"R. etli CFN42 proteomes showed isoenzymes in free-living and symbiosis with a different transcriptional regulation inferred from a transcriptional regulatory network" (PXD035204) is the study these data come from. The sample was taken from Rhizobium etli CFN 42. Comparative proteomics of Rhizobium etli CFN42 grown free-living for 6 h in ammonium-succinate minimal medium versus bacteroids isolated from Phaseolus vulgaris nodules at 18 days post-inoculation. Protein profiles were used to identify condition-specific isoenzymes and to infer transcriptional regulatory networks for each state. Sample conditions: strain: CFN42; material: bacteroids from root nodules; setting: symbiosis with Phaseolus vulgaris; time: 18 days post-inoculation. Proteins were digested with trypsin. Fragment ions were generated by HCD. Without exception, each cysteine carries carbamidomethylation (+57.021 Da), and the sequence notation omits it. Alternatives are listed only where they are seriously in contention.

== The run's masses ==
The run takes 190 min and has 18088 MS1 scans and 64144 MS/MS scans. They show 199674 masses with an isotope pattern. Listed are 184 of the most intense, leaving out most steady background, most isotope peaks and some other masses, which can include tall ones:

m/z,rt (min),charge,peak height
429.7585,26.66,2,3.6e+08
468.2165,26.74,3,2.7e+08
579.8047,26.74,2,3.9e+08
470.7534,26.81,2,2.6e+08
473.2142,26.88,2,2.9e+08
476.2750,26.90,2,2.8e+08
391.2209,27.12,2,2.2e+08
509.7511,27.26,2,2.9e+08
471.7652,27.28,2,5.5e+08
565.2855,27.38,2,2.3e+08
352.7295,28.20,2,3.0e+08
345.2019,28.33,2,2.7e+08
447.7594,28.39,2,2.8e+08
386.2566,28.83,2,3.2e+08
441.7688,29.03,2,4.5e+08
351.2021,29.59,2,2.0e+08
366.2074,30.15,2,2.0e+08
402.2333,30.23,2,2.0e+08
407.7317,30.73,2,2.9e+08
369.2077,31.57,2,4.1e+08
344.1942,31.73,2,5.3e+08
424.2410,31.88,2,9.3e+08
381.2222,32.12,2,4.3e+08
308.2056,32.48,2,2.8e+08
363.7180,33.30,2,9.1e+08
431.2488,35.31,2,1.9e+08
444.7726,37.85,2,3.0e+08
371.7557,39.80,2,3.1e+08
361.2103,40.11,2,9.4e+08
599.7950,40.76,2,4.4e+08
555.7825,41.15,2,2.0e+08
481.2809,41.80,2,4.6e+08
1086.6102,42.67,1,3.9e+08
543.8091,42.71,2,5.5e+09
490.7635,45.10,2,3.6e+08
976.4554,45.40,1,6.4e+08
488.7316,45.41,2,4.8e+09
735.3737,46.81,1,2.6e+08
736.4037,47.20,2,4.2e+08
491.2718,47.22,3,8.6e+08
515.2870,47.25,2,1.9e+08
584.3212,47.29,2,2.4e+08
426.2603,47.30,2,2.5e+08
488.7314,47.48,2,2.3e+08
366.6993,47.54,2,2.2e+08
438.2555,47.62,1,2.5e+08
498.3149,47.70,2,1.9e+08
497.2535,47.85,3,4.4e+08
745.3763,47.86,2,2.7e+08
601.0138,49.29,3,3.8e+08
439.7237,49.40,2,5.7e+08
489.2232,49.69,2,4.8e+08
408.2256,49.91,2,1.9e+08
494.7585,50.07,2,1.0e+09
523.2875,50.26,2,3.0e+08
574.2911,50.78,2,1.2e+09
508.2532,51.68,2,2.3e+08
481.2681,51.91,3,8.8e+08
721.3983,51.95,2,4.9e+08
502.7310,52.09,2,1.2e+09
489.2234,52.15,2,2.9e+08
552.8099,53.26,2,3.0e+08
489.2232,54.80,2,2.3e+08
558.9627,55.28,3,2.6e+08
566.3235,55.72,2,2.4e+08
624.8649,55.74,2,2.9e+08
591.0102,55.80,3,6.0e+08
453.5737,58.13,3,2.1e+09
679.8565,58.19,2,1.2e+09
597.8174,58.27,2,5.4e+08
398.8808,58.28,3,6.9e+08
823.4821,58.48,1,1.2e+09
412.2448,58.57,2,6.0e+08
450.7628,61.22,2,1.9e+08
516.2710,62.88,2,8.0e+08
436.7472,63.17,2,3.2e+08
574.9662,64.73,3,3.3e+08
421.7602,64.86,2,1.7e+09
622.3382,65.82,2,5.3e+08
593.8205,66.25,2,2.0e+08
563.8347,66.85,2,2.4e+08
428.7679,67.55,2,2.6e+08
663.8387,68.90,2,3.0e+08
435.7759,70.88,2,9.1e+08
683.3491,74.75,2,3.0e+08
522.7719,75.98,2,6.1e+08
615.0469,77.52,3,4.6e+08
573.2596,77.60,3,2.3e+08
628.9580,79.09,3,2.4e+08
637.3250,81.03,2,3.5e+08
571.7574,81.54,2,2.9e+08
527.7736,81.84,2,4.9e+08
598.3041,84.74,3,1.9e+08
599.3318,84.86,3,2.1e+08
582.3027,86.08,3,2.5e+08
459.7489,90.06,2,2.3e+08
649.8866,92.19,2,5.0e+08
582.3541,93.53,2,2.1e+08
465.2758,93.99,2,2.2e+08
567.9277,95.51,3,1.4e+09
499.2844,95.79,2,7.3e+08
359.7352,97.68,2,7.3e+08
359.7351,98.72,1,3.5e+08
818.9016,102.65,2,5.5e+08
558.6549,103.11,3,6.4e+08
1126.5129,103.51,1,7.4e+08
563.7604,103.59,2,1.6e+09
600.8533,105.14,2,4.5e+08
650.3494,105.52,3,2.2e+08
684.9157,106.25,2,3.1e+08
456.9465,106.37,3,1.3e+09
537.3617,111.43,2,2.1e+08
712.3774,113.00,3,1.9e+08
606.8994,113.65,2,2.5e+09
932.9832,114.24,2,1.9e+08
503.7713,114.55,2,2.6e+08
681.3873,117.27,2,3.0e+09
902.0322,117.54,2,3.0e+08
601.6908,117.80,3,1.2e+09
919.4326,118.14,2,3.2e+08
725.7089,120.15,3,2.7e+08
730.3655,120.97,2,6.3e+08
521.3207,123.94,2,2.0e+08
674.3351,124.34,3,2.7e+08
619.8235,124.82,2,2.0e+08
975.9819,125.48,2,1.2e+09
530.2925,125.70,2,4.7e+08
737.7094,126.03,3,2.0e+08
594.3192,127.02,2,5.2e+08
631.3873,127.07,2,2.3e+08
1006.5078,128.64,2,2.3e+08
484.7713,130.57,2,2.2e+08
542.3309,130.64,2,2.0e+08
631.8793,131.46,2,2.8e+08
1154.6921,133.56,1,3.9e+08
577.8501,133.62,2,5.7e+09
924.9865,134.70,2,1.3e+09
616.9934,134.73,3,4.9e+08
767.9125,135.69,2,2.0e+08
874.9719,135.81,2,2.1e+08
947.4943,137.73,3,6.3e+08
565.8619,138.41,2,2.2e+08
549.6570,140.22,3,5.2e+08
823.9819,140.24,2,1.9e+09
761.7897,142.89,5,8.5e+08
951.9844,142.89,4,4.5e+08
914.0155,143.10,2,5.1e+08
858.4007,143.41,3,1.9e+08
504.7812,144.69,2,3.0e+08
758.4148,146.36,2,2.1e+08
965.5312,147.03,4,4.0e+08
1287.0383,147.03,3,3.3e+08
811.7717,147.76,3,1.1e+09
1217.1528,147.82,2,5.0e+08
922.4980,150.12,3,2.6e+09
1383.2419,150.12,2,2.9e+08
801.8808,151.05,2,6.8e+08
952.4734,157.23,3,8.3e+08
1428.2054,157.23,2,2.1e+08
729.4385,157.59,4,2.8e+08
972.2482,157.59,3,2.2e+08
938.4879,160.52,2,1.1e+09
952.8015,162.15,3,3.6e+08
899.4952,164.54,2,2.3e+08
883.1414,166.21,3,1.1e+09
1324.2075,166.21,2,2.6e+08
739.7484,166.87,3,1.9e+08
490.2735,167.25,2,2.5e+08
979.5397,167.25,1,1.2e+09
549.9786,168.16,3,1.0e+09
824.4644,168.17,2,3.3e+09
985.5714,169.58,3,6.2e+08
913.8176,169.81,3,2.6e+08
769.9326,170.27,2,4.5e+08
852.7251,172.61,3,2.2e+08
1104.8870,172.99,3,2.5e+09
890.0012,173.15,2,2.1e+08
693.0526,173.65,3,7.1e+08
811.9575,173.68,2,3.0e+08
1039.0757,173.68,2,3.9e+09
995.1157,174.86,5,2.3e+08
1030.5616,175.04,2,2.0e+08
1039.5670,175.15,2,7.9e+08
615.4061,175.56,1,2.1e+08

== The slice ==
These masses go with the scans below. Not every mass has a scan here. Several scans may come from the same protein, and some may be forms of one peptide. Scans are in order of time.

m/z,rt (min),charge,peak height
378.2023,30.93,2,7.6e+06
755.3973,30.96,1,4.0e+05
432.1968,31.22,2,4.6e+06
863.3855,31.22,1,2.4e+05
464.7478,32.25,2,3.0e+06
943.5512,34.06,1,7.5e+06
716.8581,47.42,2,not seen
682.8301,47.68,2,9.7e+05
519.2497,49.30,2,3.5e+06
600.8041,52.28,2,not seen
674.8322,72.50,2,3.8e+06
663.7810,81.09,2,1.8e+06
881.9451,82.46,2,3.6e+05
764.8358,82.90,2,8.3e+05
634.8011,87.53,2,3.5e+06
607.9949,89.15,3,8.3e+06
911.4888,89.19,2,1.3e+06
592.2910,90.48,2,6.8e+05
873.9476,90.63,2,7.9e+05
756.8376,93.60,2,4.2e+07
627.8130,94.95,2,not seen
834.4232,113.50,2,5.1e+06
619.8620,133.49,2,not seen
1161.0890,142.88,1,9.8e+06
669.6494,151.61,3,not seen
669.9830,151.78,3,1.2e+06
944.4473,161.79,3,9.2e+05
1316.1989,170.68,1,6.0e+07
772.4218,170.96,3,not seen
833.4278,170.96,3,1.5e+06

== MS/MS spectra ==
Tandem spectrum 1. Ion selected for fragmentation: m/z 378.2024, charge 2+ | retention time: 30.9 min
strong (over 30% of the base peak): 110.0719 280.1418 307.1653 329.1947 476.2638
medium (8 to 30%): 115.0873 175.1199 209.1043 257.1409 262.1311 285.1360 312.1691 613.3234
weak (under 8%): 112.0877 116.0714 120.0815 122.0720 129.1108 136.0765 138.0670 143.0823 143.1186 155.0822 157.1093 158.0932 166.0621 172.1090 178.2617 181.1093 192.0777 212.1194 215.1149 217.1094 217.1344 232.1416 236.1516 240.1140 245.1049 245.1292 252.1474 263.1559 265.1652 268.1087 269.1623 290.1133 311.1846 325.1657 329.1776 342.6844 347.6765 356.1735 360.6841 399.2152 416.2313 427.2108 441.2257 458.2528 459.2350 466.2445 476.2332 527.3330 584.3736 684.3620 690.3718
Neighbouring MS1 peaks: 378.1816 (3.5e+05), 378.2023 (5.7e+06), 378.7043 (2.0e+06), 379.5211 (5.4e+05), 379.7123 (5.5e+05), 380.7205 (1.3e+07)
Explained peaks: 175.1199 = y1 +R, 232.1416 = y2 +G, 329.1947 = y3 +P, 476.2638 = y4 +F, 613.3234 = y5 +H, 307.1653 = y5++, 684.3620 = y6 +A, 342.6844 = y6++, 143.0823 = b2 +AA, 280.1418 = b3 +H, 427.2108 = b4 +F, 157.1093 = y1-H2O, 158.0932 = y1-NH3, 215.1149 = y2-NH3, 311.1846 = y3-H2O, 312.1691 = y3-NH3, 458.2528 = y4-H2O, 459.2350 = y4-NH3, 262.1311 = b3-H2O, 115.0873 = a2, 252.1474 = a3, 399.2152 = a4, 155.0822 = int PG, 181.1093 = int AH-CO, 209.1043 = int AH, 217.1344 = int FP-CO, 245.1292 = int FP, 257.1409 = int HF-CO, 285.1360 = int HF, 356.1735 = int AHF, 110.0719 = imm(H), 112.0877 = imm(R-NH3), 120.0815 = imm(F)
Proposed sequence: AAHFPGR, very strong
From: Hypothetical conserved protein (RHE_CH01833, Q2K960)

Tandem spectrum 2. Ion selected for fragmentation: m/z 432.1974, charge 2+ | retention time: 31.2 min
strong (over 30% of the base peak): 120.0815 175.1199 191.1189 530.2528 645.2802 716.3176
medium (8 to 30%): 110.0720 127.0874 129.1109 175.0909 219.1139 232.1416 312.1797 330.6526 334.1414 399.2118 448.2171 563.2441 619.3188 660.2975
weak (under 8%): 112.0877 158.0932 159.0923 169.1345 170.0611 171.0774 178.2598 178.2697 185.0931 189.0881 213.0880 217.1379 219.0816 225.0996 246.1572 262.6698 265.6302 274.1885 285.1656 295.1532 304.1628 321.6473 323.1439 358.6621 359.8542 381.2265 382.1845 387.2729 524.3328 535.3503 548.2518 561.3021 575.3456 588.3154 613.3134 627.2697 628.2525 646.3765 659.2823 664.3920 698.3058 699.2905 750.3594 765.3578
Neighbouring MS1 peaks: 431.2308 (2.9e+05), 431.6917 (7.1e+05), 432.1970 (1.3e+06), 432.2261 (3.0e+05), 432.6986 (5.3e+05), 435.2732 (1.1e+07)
Explained peaks: 175.1199 = y1 +R, 312.1797 = y2 +H, 399.2118 = y3 +S, 530.2528 = y4 +M, 265.6302 = y4++, 645.2802 = y5 +D, 323.1439 = y5++, 716.3176 = y6 +A, 358.6621 = y6++, 219.1139 = b2 +FA, 334.1414 = b3 +D, 158.0932 = y1-NH3, 295.1532 = y2-NH3, 382.1845 = y3-NH3, 627.2697 = y5-H2O, 628.2525 = y5-NH3, 698.3058 = y6-H2O, 699.2905 = y6-NH3, 191.1189 = a2, 219.0816 = int MS, 225.0996 = int SH, 110.0720 = imm(H), 112.0877 = imm(R-NH3), 120.0815 = imm(F)
Proposed sequence: FADMSHR, strong
From: Hypothetical conserved protein (RHE_CH01833, Q2K960)

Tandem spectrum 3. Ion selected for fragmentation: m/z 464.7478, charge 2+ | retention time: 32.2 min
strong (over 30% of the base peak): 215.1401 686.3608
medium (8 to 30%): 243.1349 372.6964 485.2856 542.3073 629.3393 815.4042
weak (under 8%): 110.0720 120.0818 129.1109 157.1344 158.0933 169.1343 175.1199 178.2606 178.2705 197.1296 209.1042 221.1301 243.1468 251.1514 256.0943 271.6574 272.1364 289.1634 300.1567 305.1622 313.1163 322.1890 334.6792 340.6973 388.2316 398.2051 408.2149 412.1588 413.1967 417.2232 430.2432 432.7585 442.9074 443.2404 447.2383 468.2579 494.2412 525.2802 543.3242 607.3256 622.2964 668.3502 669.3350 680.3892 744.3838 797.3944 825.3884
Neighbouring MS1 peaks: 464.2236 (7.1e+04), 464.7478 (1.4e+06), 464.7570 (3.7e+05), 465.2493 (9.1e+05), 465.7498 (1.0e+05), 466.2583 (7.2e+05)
Explained peaks: 175.1199 = y1 +R, 289.1634 = y2 +N, 388.2316 = y3 +V, 485.2856 = y4 +P, 243.1468 = y4++, 542.3073 = y5 +G, 271.6574 = y5++, 629.3393 = y6 +S, 686.3608 = y7 +G, 815.4042 = y8 +E, 243.1349 = b2 +LE, 300.1567 = b3 +G, 158.0933 = y1-NH3, 272.1364 = y2-NH3, 468.2579 = y4-NH3, 525.2802 = y5-NH3, 668.3502 = y7-H2O, 669.3350 = y7-NH3, 334.6792 = y7-H2O++, 797.3944 = y8-H2O, 215.1401 = a2, 169.1343 = int PV-CO, 197.1296 = int PV
Proposed sequence: LEGSGPVNR, very strong
From: Oxidoreductase protein (RHE_CH03788, Q2K3Q0)

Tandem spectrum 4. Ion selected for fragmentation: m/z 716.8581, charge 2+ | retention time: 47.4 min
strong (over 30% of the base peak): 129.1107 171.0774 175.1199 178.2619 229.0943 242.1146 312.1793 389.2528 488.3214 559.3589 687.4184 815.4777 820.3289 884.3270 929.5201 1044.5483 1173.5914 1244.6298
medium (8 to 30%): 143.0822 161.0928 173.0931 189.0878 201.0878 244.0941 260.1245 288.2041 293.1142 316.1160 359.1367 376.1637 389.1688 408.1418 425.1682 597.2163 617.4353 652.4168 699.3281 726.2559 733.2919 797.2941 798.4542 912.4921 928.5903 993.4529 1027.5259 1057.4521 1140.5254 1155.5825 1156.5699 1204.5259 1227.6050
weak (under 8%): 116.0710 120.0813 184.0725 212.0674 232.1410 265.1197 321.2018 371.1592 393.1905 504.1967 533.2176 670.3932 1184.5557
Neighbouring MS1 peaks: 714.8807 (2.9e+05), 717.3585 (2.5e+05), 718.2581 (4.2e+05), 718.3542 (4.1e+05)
Explained peaks: 175.1199 = y1 +R, 288.2041 = y2 +I, 389.2528 = y3 +T, 488.3214 = y4 +V, 559.3589 = y5 +A, 687.4184 = y6 +Q, 815.4777 = y7 +Q, 929.5201 = y8 +N, 1044.5483 = y9 +D, 1173.5914 = y10 +E, 1244.6298 = y11 +A, 189.0878 = b2 +ST, 260.1245 = b3 +A, 389.1688 = b4 +E, 504.1967 = b5 +D, 670.3932 = y6-NH3, 798.4542 = y7-NH3, 912.4921 = y8-NH3, 1027.5259 = y9-NH3, 1155.5825 = y10-H2O, 1156.5699 = y10-NH3, 1227.6050 = y11-NH3, 171.0774 = b2-H2O, 242.1146 = b3-H2O, 371.1592 = b4-H2O, 161.0928 = a2, 173.0931 = int TA, 201.0878 = int AE, 316.1160 = int AED
Proposed sequence: STAEDNQQAVTIR, very strong
From: Chaperone protein DnaK (dnaK, Q2KDW6)

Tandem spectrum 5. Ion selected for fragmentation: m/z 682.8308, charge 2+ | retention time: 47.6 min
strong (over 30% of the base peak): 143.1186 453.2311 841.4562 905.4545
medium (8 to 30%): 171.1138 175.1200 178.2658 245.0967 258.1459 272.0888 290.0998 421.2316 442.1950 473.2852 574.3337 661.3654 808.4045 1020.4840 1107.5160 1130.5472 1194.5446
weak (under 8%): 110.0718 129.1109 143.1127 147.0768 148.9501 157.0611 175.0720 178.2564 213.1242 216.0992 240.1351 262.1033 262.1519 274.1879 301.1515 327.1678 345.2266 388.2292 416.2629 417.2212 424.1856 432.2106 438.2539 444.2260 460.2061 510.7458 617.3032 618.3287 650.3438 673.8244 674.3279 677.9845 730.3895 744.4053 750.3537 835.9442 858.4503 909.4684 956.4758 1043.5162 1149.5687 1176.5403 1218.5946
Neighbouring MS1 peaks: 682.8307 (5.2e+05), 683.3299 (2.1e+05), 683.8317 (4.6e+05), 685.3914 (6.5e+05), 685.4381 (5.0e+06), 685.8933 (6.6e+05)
Explained peaks: 175.1200 = y1 +R, 274.1879 = y2 +V, 345.2266 = y3 +A, 416.2629 = y4 +A, 473.2852 = y5 +G, 574.3337 = y6 +T, 661.3654 = y7 +S, 808.4045 = y8 +M[+15.9949], 905.4545 = y9 +P, 453.2311 = y9++, 1020.4840 = y10 +D, 510.7458 = y10++, 1107.5160 = y11 +S, 1194.5446 = y12 +S, 171.1138 = b2 +GI, 258.1459 = b3 +S, 460.2061 = b5 +SD, 744.4053 = y8-CH4SO, 841.4562 = y9-CH4SO, 421.2316 = y9-CH4SO++, 444.2260 = y9-H2O++, 1043.5162 = y11-CH4SO, 1130.5472 = y12-CH4SO, 1176.5403 = y12-H2O, 240.1351 = b3-H2O, 327.1678 = b4-H2O, 442.1950 = b5-H2O, 143.1186 = a2, 432.2106 = a5, 673.8244 = precursor-H2O++, 147.0768 = int SS-CO, 157.0611 = int SS-H2O, 175.0720 = int SS, 245.0967 = int PM[+15.9949], 272.0888 = int SSD-H2O, 290.0998 = int SSD, 301.1515 = int TGAA, 674.3279 = precursor-H2O++ iso1
Proposed sequence: GISSDPM[+15.9949]STGAAVR, very strong
From: Hypothetical conserved protein (RHE_CH01833, Q2K960)

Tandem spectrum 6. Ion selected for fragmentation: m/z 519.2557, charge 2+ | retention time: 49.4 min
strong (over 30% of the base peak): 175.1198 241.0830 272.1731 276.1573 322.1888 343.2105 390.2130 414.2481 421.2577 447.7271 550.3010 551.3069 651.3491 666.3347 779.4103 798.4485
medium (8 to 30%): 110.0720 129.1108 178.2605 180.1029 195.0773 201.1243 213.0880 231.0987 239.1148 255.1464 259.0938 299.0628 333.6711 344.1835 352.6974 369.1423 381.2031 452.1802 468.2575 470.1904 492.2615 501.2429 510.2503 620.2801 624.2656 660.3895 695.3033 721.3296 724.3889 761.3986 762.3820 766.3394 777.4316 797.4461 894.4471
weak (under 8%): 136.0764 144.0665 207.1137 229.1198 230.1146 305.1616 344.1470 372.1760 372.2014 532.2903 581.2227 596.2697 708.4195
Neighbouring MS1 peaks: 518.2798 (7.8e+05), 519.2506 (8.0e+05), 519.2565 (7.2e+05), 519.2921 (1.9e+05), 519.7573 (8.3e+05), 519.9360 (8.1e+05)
Explained peaks: 175.1198 = y1 +R, 272.1731 = y2 +P, 343.2105 = y3 +A, 414.2481 = y4 +A, 551.3069 = y5 +H, 276.1573 = y5++, 666.3347 = y6 +D, 333.6711 = y6++, 390.2130 = y7++ +I, 894.4471 = y8 +D, 447.7271 = y8++, 144.0665 = b1 +[+42.0106]-T, 259.0938 = b2 +D, 372.1760 = b3 +I, 624.2656 = b5 +DH, 695.3033 = b6 +A, 766.3394 = b7 +A, 255.1464 = y2-NH3, 241.0830 = b2-H2O, 231.0987 = a2, 344.1835 = a3, 596.2697 = a5, 510.2503 = precursor-H2O++, 201.1243 = int DI-CO, 229.1198 = int DI, 344.1470 = int DID, 110.0720 = imm(H)
Proposed sequence: [+42.0106]-TDIDHAAPR, very strong
From: SURF1-like protein (NXC12_CH00983, A0AAN1BD60)

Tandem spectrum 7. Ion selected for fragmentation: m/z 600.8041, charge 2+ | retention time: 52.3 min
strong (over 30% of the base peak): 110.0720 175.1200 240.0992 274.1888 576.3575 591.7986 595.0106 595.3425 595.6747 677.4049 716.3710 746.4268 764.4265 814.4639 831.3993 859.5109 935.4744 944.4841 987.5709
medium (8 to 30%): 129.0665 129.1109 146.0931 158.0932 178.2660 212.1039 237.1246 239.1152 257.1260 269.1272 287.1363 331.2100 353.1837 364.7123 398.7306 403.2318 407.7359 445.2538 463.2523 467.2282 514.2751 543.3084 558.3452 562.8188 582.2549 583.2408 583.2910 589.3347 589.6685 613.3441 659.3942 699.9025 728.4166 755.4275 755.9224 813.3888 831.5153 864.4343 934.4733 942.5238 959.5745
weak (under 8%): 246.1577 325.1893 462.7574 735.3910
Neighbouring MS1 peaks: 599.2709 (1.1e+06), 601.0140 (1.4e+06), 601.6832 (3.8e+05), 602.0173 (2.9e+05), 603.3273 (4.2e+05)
Explained peaks: 175.1200 = y1 +R, 274.1888 = y2 +V, 331.2100 = y3 +G, 445.2538 = y4 +N, 716.3710 = y7 +DGV, 831.3993 = y8 +D, 944.4841 = y9 +L, 257.1260 = b2 +QQ, 158.0932 = y1-NH3, 813.3888 = y8-H2O, 239.1152 = b2-H2O, 240.0992 = b2-NH3, 353.1837 = b3-NH3, 467.2282 = b4-H2O, 582.2549 = b5-H2O, 583.2408 = b5-NH3, 591.7986 = precursor-H2O++
Proposed sequence: QQLDDGVNGVR, very strong
From: Peptide chain release factor 2 (prfB, Q2K9N9)

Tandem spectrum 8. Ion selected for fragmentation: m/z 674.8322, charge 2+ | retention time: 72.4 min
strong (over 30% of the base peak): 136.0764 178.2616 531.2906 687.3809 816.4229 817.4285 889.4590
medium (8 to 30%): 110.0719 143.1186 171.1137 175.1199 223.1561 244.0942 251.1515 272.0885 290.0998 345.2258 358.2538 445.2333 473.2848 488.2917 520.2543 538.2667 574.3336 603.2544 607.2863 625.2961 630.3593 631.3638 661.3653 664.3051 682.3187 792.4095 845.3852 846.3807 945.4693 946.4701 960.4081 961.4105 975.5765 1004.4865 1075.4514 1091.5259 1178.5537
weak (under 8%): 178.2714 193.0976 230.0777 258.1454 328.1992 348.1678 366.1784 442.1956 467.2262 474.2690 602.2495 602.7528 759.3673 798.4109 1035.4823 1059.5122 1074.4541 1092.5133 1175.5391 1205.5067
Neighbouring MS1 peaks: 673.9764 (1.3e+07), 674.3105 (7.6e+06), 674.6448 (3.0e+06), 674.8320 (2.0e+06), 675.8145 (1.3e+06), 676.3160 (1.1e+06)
Against scan 5, the neutral mass is about 16.00 Da lighter. The peaks in common include scan 5's b2, b3, y1, y3, y5, y6 and y7. Shifted by that mass, divided by the ion's charge: scan 5's y8 to 792.4095, y9 to 889.4590, y9++ to 445.2333, y10 to 1004.4865, y11 to 1091.5259.
Explained peaks: 175.1199 = y1 +R, 345.2258 = y3 +AV, 473.2848 = y5 +GA, 574.3336 = y6 +T, 661.3653 = y7 +S, 792.4095 = y8 +M, 889.4590 = y9 +P, 445.2333 = y9++, 1004.4865 = y10 +D, 1091.5259 = y11 +S, 1178.5537 = y12 +S, 171.1137 = b2 +GI, 258.1454 = b3 +S, 328.1992 = y3-NH3, 442.1956 = b5-H2O, 143.1186 = a2, 272.0885 = int SSD-H2O, 290.0998 = int SSD
Proposed sequence: GISSDPMSTGAAVR, very strong
From: Hypothetical conserved protein (RHE_CH01833, Q2K960)
Probably co-isolated: HIDTASGYDNEEGVGEGIR [z=3] - 251.1515 = b2, 366.1784 = b3, 467.2262 = b4, 474.2690 = y4, 531.2906 = y5, 538.2667 = b5, 625.2961 = b6, 630.3593 = y6, 682.3187 = b7, 687.3809 = y7, 816.4229 = y8, 845.3852 = b8, 945.4693 = y9, 960.4081 = b9, 1059.5122 = y10, 1074.4541 = b10

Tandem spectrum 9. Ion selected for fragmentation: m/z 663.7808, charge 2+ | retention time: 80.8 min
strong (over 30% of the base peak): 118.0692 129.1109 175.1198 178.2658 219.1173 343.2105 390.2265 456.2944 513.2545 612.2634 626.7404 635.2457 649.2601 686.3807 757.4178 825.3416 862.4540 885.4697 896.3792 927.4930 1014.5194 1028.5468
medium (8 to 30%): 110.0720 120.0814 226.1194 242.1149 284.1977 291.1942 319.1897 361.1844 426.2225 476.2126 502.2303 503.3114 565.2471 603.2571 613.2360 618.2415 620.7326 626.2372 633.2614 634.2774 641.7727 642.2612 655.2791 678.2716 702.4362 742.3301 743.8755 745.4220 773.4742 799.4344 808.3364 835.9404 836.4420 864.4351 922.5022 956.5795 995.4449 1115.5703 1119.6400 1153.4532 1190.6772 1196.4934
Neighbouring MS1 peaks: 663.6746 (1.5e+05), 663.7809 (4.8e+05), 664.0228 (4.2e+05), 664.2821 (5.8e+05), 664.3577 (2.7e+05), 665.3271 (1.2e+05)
Explained peaks: 175.1198 = y1 +R, 361.1844 = y3 +GE, 476.2126 = y4 +D, 678.2716 = y6 +SD, 825.3416 = y7 +F, 896.3792 = y8 +A, 995.4449 = y9 +V, 502.2303 = b5, 655.2791 = precursor-NH3++, 120.0814 = imm(F)
Proposed sequence: PSM[+15.9949]VAFSDDGER, moderate
From: Chaperone protein DnaK (dnaK, Q2KDW6), if the peptide is right

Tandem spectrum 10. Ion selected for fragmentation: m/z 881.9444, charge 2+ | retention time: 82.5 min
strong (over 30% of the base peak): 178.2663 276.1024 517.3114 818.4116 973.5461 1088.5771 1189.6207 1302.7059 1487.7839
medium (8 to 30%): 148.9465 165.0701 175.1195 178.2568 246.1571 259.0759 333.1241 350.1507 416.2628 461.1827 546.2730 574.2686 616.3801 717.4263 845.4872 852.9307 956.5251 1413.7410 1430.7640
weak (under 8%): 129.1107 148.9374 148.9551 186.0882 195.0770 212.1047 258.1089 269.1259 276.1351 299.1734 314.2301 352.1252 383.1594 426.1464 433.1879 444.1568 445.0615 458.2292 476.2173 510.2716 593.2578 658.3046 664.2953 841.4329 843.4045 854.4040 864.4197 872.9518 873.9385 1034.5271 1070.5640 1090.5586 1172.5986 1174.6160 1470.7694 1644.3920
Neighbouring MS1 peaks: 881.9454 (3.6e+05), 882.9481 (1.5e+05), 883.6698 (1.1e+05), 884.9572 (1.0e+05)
Explained peaks: 175.1195 = y1 +R, 246.1571 = y2 +A, 416.2628 = y4 +GL, 517.3114 = y5 +T, 616.3801 = y6 +V, 717.4263 = y7 +T, 845.4872 = y8 +Q, 973.5461 = y9 +Q, 1088.5771 = y10 +D, 1189.6207 = y11 +T, 1302.7059 = y12 +L, 1430.7640 = y13 +Q, 1487.7839 = y14 +G, 276.1024 = b2 +M[+15.9949]Q, 333.1241 = b3 +G, 461.1827 = b4 +Q, 574.2686 = b5 +L, 956.5251 = y9-NH3, 1070.5640 = y10-H2O, 1172.5986 = y11-NH3, 1413.7410 = y13-NH3, 1470.7694 = y14-NH3, 212.1047 = b2-CH4SO, 259.0759 = b2-NH3, 269.1259 = b3-CH4SO, 444.1568 = b4-NH3, 510.2716 = b5-CH4SO, 854.4040 = b8-CH4SO, 433.1879 = a4, 546.2730 = a5, 186.0882 = int QG, 299.1734 = int GQL, 458.2292 = int QLTD
Proposed sequence: M[+15.9949]QGQLTDQQTVTGLAR, very strong
From: SURF1-like protein (NXC12_CH00983, A0AAN1BD60)

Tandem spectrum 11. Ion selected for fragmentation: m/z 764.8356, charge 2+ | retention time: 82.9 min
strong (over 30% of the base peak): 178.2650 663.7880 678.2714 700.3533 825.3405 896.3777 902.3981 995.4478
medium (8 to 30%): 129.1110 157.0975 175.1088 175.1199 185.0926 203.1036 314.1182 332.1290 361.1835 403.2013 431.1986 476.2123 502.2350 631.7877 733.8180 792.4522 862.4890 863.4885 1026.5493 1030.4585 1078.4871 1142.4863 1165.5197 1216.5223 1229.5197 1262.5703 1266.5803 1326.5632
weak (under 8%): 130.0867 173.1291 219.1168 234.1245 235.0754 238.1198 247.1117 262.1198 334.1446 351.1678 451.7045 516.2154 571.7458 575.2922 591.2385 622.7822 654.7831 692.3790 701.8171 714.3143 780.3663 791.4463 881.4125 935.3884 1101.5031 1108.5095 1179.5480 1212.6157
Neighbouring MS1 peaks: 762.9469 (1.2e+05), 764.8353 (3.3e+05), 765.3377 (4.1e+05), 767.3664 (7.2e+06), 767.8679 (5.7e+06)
Explained peaks: 175.1199 = y1 +R, 361.1835 = y3 +GE, 476.2123 = y4 +D, 591.2385 = y5 +D, 678.2714 = y6 +S, 825.3405 = y7 +F, 896.3777 = y8 +A, 995.4478 = y9 +V, 1142.4863 = y10 +M[+15.9949], 571.7458 = y10++, 1229.5197 = y11 +S, 1326.5632 = y12 +P, 663.7880 = y12++, 714.3143 = y13++ +T, 203.1036 = b2 +TT, 1078.4871 = y10-CH4SO, 1165.5197 = y11-CH4SO, 1262.5703 = y12-CH4SO, 631.7877 = y12-CH4SO++, 654.7831 = y12-H2O++, 185.0926 = b2-H2O, 516.2154 = b5-H2O, 175.1088 = a2, 219.1168 = int M[+15.9949]V-CO, 235.0754 = int SM[+15.9949], 247.1117 = int M[+15.9949]V, 314.1182 = int PSM[+15.9949]-H2O, 332.1290 = int PSM[+15.9949], 334.1446 = int SM[+15.9949]V, 431.1986 = int PSM[+15.9949]V, 502.2350 = int PSM[+15.9949]VA
Proposed sequence: TTPSM[+15.9949]VAFSDDGER, very strong
From: Chaperone protein DnaK (dnaK, Q2KDW6)

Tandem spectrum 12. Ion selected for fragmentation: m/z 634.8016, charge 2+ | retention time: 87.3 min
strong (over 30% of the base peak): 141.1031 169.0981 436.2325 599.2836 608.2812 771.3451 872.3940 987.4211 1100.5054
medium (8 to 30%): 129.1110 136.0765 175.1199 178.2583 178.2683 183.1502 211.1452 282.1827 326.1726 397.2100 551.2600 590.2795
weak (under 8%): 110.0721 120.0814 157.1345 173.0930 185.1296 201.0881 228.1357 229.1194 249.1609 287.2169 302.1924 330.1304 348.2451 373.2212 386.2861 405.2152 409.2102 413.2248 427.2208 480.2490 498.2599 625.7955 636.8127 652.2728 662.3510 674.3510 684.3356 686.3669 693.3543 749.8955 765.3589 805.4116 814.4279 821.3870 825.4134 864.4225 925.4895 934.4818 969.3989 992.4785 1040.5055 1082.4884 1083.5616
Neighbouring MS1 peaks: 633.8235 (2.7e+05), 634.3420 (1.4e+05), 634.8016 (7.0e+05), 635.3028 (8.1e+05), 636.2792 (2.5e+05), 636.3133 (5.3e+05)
Explained peaks: 175.1199 = y1 +R, 436.2325 = y4 +GGF, 551.2600 = y5 +N[+0.9840], 608.2812 = y6 +G, 771.3451 = y7 +Y, 872.3940 = y8 +T, 987.4211 = y9 +D, 1100.5054 = y10 +I, 599.2836 = y11++ +P, 169.0981 = b2 +AP, 282.1827 = b3 +I, 397.2100 = b4 +D, 498.2599 = b5 +T, 1082.4884 = y10-H2O, 590.2795 = y11-H2O++, 480.2490 = b5-H2O, 141.1031 = a2, 625.7955 = precursor-H2O++, 183.1502 = int PI-CO, 211.1452 = int PI, 229.1194 = int ID, 326.1726 = int PID, 427.2208 = int PIDT, 120.0814 = imm(F), 136.0765 = imm(Y)
Proposed sequence: APIDTYGN[+0.9840]GGFR, very strong
From: Hypothetical conserved protein (RHE_CH01833, Q2K960)

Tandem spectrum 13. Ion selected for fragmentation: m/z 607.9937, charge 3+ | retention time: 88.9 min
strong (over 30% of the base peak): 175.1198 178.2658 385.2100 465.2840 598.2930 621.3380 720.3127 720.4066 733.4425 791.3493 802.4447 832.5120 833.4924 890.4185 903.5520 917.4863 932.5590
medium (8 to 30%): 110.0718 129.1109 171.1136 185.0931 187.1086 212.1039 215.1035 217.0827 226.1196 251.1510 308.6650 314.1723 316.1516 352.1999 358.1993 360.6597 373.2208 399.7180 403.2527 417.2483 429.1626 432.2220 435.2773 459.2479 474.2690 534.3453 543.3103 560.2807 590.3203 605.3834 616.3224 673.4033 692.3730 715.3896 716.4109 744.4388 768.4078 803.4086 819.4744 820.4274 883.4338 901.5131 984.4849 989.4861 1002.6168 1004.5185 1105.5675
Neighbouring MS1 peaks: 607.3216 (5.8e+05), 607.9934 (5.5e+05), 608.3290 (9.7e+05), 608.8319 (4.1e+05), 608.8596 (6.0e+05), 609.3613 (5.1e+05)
Explained peaks: 175.1198 = y1 +R, 432.2220 = y3 +QE, 560.2807 = y4 +Q, 720.3127 = y5 +C, 360.6597 = y5++, 791.3493 = y6 +A, 890.4185 = y7 +V, 989.4861 = y8 +V, 352.1999 = b3 +ITH, 465.2840 = b4 +I, 720.4066 = b7 +PTG, 833.4924 = b8 +I, 417.2483 = b8++, 932.5590 = b9 +V, 110.0718 = imm(H)
Proposed sequence: ITHIPTGIVVACQQER, very strong
From: Peptide chain release factor 2 (prfB, Q2K9N9)

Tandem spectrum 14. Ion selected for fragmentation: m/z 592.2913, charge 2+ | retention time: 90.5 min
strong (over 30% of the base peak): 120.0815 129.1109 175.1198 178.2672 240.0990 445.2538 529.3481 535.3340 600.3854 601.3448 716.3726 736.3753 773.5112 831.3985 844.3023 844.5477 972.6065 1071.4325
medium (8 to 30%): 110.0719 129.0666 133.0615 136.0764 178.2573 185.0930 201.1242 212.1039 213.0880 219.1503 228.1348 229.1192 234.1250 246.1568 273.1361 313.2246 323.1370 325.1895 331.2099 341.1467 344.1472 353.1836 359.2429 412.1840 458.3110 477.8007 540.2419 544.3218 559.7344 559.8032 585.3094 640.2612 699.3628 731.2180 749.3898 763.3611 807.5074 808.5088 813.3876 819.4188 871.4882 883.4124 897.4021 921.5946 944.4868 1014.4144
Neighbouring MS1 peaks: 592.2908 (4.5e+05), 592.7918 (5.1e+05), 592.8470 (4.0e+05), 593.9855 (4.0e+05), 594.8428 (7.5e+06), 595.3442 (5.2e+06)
Compared with scan 7, the neutral mass is about 17.03 Da lighter. Recurring here: that scan's y1, y3, y4, y7, y8 and y9. Moved by the same mass: that scan's b2 to 240.0990.
Explained peaks: 175.1198 = y1 +R, 331.2099 = y3 +GV, 445.2538 = y4 +N, 544.3218 = y5 +V, 601.3448 = y6 +G, 716.3726 = y7 +D, 831.3985 = y8 +D, 944.4868 = y9 +L, 240.0990 = b2 +[-17.0265]-QQ, 353.1836 = b3 +L, 640.2612 = b6 +DDG, 813.3876 = y8-H2O, 212.1039 = a2, 325.1895 = a3, 344.1472 = int LDD
Proposed sequence: [-17.0265]-QQLDDGVNGVR, very strong
From: Peptide chain release factor 2 (prfB, Q2K9N9)

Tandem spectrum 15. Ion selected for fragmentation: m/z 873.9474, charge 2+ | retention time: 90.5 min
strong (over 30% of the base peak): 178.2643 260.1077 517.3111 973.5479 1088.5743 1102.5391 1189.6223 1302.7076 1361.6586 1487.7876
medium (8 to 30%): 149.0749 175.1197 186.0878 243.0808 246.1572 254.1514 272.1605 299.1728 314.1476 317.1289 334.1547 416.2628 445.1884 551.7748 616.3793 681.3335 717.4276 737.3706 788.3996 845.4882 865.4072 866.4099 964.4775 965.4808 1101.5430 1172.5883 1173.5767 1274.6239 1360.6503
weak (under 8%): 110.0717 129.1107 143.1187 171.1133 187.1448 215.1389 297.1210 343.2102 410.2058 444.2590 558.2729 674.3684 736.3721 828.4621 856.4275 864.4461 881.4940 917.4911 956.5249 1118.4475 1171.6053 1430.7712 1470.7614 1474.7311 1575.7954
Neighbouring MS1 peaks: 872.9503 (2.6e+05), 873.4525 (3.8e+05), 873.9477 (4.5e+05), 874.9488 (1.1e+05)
Relative to scan 10, the neutral mass is about 15.99 Da lighter. Recurring here: that scan's y7, y8, y9, y10, y11, y12, y13 and y14. Shifted by that mass: that scan's b2 to 260.1077, b3 to 317.1289, b4 to 445.1884, b5 to 558.2729.
Explained peaks: 175.1197 = y1 +R, 246.1572 = y2 +A, 416.2628 = y4 +GL, 517.3111 = y5 +T, 616.3793 = y6 +V, 717.4276 = y7 +T, 845.4882 = y8 +Q, 973.5479 = y9 +Q, 1088.5743 = y10 +D, 1189.6223 = y11 +T, 1302.7076 = y12 +L, 1430.7712 = y13 +Q, 1487.7876 = y14 +G, 260.1077 = b2 +MQ, 317.1289 = b3 +G, 445.1884 = b4 +Q, 558.2729 = b5 +L, 828.4621 = y8-NH3, 956.5249 = y9-NH3, 1171.6053 = y11-H2O, 1172.5883 = y11-NH3, 1470.7614 = y14-NH3, 243.0808 = b2-NH3, 143.1187 = int GL-CO, 171.1133 = int GL, 186.0878 = int QG, 187.1448 = int LT-CO, 215.1389 = int LT, 254.1514 = int TGL-H2O, 272.1605 = int TGL, 299.1728 = int GQL, 314.1476 = int QGQ
Proposed sequence: MQGQLTDQQTVTGLAR, very strong
From: SURF1-like protein (NXC12_CH00983, A0AAN1BD60)

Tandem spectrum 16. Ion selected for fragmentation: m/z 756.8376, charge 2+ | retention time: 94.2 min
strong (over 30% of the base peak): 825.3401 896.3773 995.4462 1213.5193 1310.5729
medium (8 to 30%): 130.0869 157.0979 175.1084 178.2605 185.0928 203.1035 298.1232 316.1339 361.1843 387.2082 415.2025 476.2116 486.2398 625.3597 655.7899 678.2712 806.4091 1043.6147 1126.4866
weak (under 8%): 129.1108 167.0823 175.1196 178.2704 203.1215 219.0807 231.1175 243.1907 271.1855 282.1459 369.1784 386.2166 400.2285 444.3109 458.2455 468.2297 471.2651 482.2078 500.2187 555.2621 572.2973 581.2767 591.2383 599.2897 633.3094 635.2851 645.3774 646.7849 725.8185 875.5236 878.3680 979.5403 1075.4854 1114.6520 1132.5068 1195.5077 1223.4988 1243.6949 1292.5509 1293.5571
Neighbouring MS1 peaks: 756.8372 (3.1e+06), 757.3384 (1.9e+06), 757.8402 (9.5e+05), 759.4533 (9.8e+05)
Against scan 11, this peptide measures about 16.00 Da lighter. Recurring here: that scan's y1, y3, y4, y5, y6, y7, y8 and y9. Shifted by that mass, divided by the ion's charge: scan 11's y10 to 1126.4866, y11 to 1213.5193, y12 to 1310.5729, y12++ to 655.7899.
Explained peaks: 175.1196 = y1 +R, 361.1843 = y3 +GE, 476.2116 = y4 +D, 591.2383 = y5 +D, 678.2712 = y6 +S, 825.3401 = y7 +F, 896.3773 = y8 +A, 995.4462 = y9 +V, 1126.4866 = y10 +M, 1213.5193 = y11 +S, 1310.5729 = y12 +P, 655.7899 = y12++, 203.1035 = b2 +TT, 878.3680 = y8-H2O, 1195.5077 = y11-H2O, 1292.5509 = y12-H2O, 1293.5571 = y12-NH3, 646.7849 = y12-H2O++, 185.0928 = b2-H2O, 282.1459 = b3-H2O, 369.1784 = b4-H2O, 500.2187 = b5-H2O, 599.2897 = b6-H2O, 175.1084 = a2, 203.1215 = int MV-CO, 219.0807 = int SM, 231.1175 = int MV, 298.1232 = int PSM-H2O, 316.1339 = int PSM, 415.2025 = int PSMV, 486.2398 = int PSMVA, 633.3094 = int PSMVAF
Proposed sequence: TTPSMVAFSDDGER, very strong
From: Chaperone protein DnaK (dnaK, Q2KDW6)

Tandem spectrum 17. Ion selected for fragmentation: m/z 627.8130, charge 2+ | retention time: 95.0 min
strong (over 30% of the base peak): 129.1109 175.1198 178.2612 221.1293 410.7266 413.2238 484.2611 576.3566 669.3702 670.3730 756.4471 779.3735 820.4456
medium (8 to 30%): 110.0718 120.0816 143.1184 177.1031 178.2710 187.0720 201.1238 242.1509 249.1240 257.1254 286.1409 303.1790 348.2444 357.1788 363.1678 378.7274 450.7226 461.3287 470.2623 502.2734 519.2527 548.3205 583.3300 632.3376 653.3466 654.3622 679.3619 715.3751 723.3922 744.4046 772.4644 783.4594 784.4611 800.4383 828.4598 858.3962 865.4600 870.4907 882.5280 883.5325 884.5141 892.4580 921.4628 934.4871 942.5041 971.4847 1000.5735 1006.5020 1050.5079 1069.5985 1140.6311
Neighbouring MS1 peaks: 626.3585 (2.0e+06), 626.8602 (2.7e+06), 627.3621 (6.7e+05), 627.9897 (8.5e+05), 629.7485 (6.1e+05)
Explained peaks: 175.1198 = y1 +R, 303.1790 = y2 +Q, 519.2527 = y4 +SE, 632.3376 = y5 +L, 779.3735 = y6 +M[+15.9949], 892.4580 = y7 +I, 1006.5020 = y8 +N, 249.1240 = b2 +TF, 363.1678 = b3 +N, 715.3751 = y6-CH4SO, 828.4598 = y7-CH4SO, 942.5041 = y8-CH4SO, 221.1293 = a2, 120.0816 = imm(F)
Proposed sequence: TFNIM[+15.9949]LSEQR, very strong
From: Hypothetical conserved protein (RHE_CH01833, Q2K960)

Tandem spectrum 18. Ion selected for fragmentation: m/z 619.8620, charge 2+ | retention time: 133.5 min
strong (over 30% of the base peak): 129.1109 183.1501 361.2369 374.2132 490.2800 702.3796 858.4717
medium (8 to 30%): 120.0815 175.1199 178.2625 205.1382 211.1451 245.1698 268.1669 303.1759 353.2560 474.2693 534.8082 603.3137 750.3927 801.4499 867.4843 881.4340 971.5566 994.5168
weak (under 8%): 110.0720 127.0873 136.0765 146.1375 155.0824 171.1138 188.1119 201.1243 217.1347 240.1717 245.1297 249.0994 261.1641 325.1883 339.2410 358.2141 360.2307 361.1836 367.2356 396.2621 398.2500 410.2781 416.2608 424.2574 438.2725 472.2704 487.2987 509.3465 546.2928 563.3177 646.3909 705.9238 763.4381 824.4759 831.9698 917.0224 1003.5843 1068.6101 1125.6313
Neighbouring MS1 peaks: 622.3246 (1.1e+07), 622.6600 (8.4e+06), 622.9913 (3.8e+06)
Explained peaks: 175.1199 = y1 +R, 361.1836 = y3 +AD, 474.2693 = y4 +L, 603.3137 = y5 +E, 702.3796 = y6 +V, 801.4499 = y7 +V, 858.4717 = y8 +G, 971.5566 = y9 +I, 1068.6101 = y10 +P, 534.8082 = y10++, 1125.6313 = y11 +G, 563.3177 = y11++, 171.1138 = b2 +LG, 268.1669 = b3 +P, 438.2725 = b5 +IG, 240.1717 = a3, 410.2781 = a5, 325.1883 = int GPIG, 367.2356 = int PIGV
Proposed sequence: LGPIGVVELADR, very strong
From: Probable transcriptional regulator protein, MarR family (RHE_CH02035, Q2K8L7)

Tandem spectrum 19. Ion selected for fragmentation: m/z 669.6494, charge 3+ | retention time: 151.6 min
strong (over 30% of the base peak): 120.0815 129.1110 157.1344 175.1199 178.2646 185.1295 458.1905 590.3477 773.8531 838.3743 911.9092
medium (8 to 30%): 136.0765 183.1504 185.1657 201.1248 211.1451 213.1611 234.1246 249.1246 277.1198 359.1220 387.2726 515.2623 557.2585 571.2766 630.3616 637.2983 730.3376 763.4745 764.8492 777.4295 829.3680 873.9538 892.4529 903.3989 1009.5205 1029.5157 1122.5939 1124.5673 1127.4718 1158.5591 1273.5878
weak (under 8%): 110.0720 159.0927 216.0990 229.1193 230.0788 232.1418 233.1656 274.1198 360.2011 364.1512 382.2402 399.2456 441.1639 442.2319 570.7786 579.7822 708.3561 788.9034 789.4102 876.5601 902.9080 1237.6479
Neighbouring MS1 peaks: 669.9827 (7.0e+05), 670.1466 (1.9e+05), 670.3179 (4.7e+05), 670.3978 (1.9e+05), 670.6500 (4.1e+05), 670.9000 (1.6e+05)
Explained peaks: 175.1199 = y1 +R, 387.2726 = y3 +LV, 630.3616 = y5 +NE, 777.4295 = y6 +F, 892.4529 = y7 +D, 1029.5157 = y8 +H, 515.2623 = y8++, 1158.5591 = y9 +E, 579.7822 = y9++, 1273.5878 = y10 +D, 637.2983 = y10++, 730.3376 = y11++ +W, 773.8531 = y12++ +S, 838.3743 = y13++ +E, 911.9092 = y14++ +F, 185.1295 = b2 +AI, 570.7786 = y9-H2O++, 764.8492 = y12-H2O++, 829.3680 = y13-H2O++, 902.9080 = y14-H2O++, 903.3989 = y14-NH3++, 157.1344 = a2, 185.1657 = int LV-CO, 213.1611 = int LV, 249.1246 = int FE-CO, 274.1198 = int SW, 277.1198 = int FE, 364.1512 = int FES, 110.0720 = imm(H), 120.0815 = imm(F), 159.0927 = imm(W)
Proposed sequence: AIFESWDEHDFNELVR, very strong
From: Probable transcriptional regulator protein, MarR family (RHE_CH02035, Q2K8L7)

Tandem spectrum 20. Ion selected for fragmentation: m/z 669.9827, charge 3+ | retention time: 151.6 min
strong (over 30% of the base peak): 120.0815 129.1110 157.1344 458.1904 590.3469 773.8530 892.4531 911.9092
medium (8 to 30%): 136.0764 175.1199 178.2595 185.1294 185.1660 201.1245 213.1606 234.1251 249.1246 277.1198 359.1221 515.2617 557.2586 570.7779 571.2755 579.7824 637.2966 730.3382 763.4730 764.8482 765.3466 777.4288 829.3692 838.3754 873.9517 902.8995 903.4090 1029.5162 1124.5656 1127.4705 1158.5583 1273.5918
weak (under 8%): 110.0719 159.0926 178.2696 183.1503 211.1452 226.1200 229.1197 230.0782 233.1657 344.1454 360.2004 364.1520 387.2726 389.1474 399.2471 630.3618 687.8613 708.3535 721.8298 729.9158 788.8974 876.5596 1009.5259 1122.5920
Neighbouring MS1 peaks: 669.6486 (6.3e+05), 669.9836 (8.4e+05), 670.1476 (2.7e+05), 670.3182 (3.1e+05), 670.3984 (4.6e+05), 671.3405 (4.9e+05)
Explained peaks: 175.1199 = y1 +R, 387.2726 = y3 +LV, 630.3618 = y5 +NE, 777.4288 = y6 +F, 892.4531 = y7 +D, 1029.5162 = y8 +H, 515.2617 = y8++, 1158.5583 = y9 +E, 579.7824 = y9++, 1273.5918 = y10 +D, 637.2966 = y10++, 730.3382 = y11++ +W, 773.8530 = y12++ +S, 838.3754 = y13++ +E, 911.9092 = y14++ +F, 185.1294 = b2 +AI, 570.7779 = y9-H2O++, 571.2755 = y9-NH3++, 721.8298 = y11-NH3++, 764.8482 = y12-H2O++, 765.3466 = y12-NH3++, 829.3692 = y13-H2O++, 902.8995 = y14-H2O++, 157.1344 = a2, 185.1660 = int LV-CO, 213.1606 = int LV, 249.1246 = int FE-CO, 277.1198 = int FE, 364.1520 = int FES, 389.1474 = int SWD, 110.0719 = imm(H), 120.0815 = imm(F), 159.0926 = imm(W), 903.4090 = y14-H2O++ iso1
Proposed sequence: AIFESWDEHDFNELVR selected as M+1, very strong
From: Probable transcriptional regulator protein, MarR family (RHE_CH02035, Q2K8L7)

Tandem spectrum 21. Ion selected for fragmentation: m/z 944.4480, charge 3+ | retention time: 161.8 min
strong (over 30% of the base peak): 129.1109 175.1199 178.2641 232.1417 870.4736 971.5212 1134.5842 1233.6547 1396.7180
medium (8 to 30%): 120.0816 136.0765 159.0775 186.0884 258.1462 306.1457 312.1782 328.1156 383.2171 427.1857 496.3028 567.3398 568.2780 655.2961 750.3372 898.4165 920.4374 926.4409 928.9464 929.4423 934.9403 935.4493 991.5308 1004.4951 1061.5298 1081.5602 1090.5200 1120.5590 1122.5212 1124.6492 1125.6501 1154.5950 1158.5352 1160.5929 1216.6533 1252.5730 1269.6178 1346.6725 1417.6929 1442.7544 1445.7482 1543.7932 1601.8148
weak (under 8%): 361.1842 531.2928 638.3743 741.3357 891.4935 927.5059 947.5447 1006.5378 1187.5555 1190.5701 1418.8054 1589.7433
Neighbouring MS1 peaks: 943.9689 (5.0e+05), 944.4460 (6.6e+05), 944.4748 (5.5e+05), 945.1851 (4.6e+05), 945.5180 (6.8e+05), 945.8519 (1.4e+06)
Explained peaks: 175.1199 = y1 +R, 312.1782 = y2 +H, 383.2171 = y3 +A, 496.3028 = y4 +L, 567.3398 = y5 +A, 638.3743 = y6 +A, 1061.5298 = y9 +FM[+15.9949]E, 1190.5701 = y10 +E, 1417.6929 = y12 +LN, 1589.7433 = y14 +GD, 1122.5212 = y20++, 159.0775 = b2 +TG, 258.1462 = b3 +V, 1090.5200 = y20-CH4SO++, 120.0816 = imm(F)
Proposed sequence: TGVASTAPDDVLDGDLNEFM[+15.9949]EAALAHR, very strong
From: Peptide chain release factor 2 (prfB, Q2K9N9)

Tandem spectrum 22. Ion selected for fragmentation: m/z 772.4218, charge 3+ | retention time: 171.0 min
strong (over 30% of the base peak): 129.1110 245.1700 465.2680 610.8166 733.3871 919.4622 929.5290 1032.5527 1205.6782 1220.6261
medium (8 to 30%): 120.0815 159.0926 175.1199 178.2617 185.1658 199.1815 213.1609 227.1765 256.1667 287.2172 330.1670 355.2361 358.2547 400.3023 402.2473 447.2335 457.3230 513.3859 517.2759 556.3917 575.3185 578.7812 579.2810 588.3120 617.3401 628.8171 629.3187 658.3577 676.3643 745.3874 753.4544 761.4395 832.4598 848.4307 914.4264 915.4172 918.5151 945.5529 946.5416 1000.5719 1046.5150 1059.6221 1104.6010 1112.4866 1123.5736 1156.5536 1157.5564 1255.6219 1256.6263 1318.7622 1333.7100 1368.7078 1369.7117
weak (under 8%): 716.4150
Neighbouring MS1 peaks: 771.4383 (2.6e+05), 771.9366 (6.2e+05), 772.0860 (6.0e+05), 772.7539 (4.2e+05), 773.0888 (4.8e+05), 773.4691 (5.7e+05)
Explained peaks: 175.1199 = y1 +R, 575.3185 = y5, 676.3643 = y6 +T, 733.3871 = y7 +G, 832.4598 = y8 +V, 914.4264 = b8, 1156.5536 = b10 +IE, 578.7812 = b10++, 1255.6219 = b11 +V, 1368.7078 = b12 +L, 658.3577 = y6-H2O, 120.0815 = b2-NH3++, 579.2810 = b10++ iso1, 1157.5564 = b10 iso1, 1256.6263 = b11 iso1, 1369.7117 = b12 iso1
Proposed sequence: RVLDEADDIEVLLVGTGTELR selected as M+2, strong
From: Hypothetical conserved protein (RHE_CH01833, Q2K960)

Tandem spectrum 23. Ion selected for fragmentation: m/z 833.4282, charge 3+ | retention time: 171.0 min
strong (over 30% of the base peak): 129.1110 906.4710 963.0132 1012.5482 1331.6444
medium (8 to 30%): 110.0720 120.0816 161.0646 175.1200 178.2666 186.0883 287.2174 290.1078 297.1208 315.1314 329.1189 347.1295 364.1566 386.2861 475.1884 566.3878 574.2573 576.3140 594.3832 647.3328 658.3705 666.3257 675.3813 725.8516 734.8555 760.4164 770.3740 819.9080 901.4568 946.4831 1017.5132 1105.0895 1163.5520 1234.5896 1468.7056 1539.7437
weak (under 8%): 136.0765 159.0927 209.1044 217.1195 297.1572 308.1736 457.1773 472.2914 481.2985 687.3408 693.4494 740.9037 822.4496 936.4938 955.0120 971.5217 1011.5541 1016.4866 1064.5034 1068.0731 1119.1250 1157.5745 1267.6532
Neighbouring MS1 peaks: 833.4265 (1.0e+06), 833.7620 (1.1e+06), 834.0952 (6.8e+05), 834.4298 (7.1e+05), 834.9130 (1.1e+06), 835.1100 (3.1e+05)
Explained peaks: none
Proposed sequence: not identified

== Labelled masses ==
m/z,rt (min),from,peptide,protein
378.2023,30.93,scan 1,AAHFPGR,Hypothetical conserved protein (Q2K960)
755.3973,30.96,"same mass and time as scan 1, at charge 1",AAHFPGR,Hypothetical conserved protein (Q2K960)
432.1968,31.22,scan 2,FADMSHR,Hypothetical conserved protein (Q2K960)
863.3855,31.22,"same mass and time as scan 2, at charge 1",FADMSHR,Hypothetical conserved protein (Q2K960)
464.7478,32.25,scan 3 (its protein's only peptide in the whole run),LEGSGPVNR,Oxidoreductase protein (Q2K3Q0) (rests on one peptide)
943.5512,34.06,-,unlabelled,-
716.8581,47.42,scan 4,STAEDNQQAVTIR,dnaK
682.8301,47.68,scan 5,GISSDPM[+15.9949]STGAAVR,Hypothetical conserved protein (Q2K960)
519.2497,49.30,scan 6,[+42.0106]-TDIDHAAPR,SURF1-like protein (A0AAN1BD60)
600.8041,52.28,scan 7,QQLDDGVNGVR,prfB
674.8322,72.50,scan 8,GISSDPMSTGAAVR,Hypothetical conserved protein (Q2K960)
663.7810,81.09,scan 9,PSM[+15.9949]VAFSDDGER (uncertain),"dnaK, if the peptide is right"
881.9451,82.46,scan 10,M[+15.9949]QGQLTDQQTVTGLAR,SURF1-like protein (A0AAN1BD60)
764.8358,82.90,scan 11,TTPSM[+15.9949]VAFSDDGER,dnaK
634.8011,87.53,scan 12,APIDTYGN[+0.9840]GGFR,Hypothetical conserved protein (Q2K960)
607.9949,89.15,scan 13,ITHIPTGIVVACQQER,prfB
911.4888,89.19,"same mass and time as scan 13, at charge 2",ITHIPTGIVVACQQER,prfB
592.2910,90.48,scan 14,[-17.0265]-QQLDDGVNGVR,prfB
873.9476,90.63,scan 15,MQGQLTDQQTVTGLAR,SURF1-like protein (A0AAN1BD60)
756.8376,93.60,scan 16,TTPSMVAFSDDGER,dnaK
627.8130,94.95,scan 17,TFNIM[+15.9949]LSEQR,Hypothetical conserved protein (Q2K960)
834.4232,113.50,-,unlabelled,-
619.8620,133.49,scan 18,LGPIGVVELADR,"Probable transcriptional regulator protein, MarR family (Q2K8L7)"
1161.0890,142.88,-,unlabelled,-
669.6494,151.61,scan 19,AIFESWDEHDFNELVR,"Probable transcriptional regulator protein, MarR family (Q2K8L7)"
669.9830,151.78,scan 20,AIFESWDEHDFNELVR selected as M+1,"Probable transcriptional regulator protein, MarR family (Q2K8L7)"
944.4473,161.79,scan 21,TGVASTAPDDVLDGDLNEFM[+15.9949]EAALAHR,prfB
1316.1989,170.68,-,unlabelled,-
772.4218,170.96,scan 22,RVLDEADDIEVLLVGTGTELR selected as M+2,Hypothetical conserved protein (Q2K960)
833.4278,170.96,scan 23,unlabelled,-

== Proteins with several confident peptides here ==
- Scans 1, 2, 5, 8, 12, 17 and 22: 6 peptides of Hypothetical conserved protein (RHE_CH01833, Q2K960). These scans cover residues 9-34, 62-82 and 96-119 of its 128 residues.
- Scans 4, 11 and 16: 2 peptides of Chaperone protein DnaK (dnaK, Q2KDW6). These scans cover residues 35-48 and 422-434 of its 638 residues. Scan 9 may belong here too.
- Scans 6, 10 and 15: 2 peptides of SURF1-like protein (NXC12_CH00983, A0AAN1BD60). These scans cover residues 2-10 and 134-149 of its 251 residues.
- Scans 7, 13, 14 and 21: 3 peptides of Peptide chain release factor 2 (prfB, Q2K9N9). These scans cover residues 5-15, 207-222 and 283-309 of its 322 residues.
- Scans 18, 19 and 20: 2 peptides of Probable transcriptional regulator protein, MarR family (RHE_CH02035, Q2K8L7). These scans cover residues 61-72 and 130-145 of its 170 residues.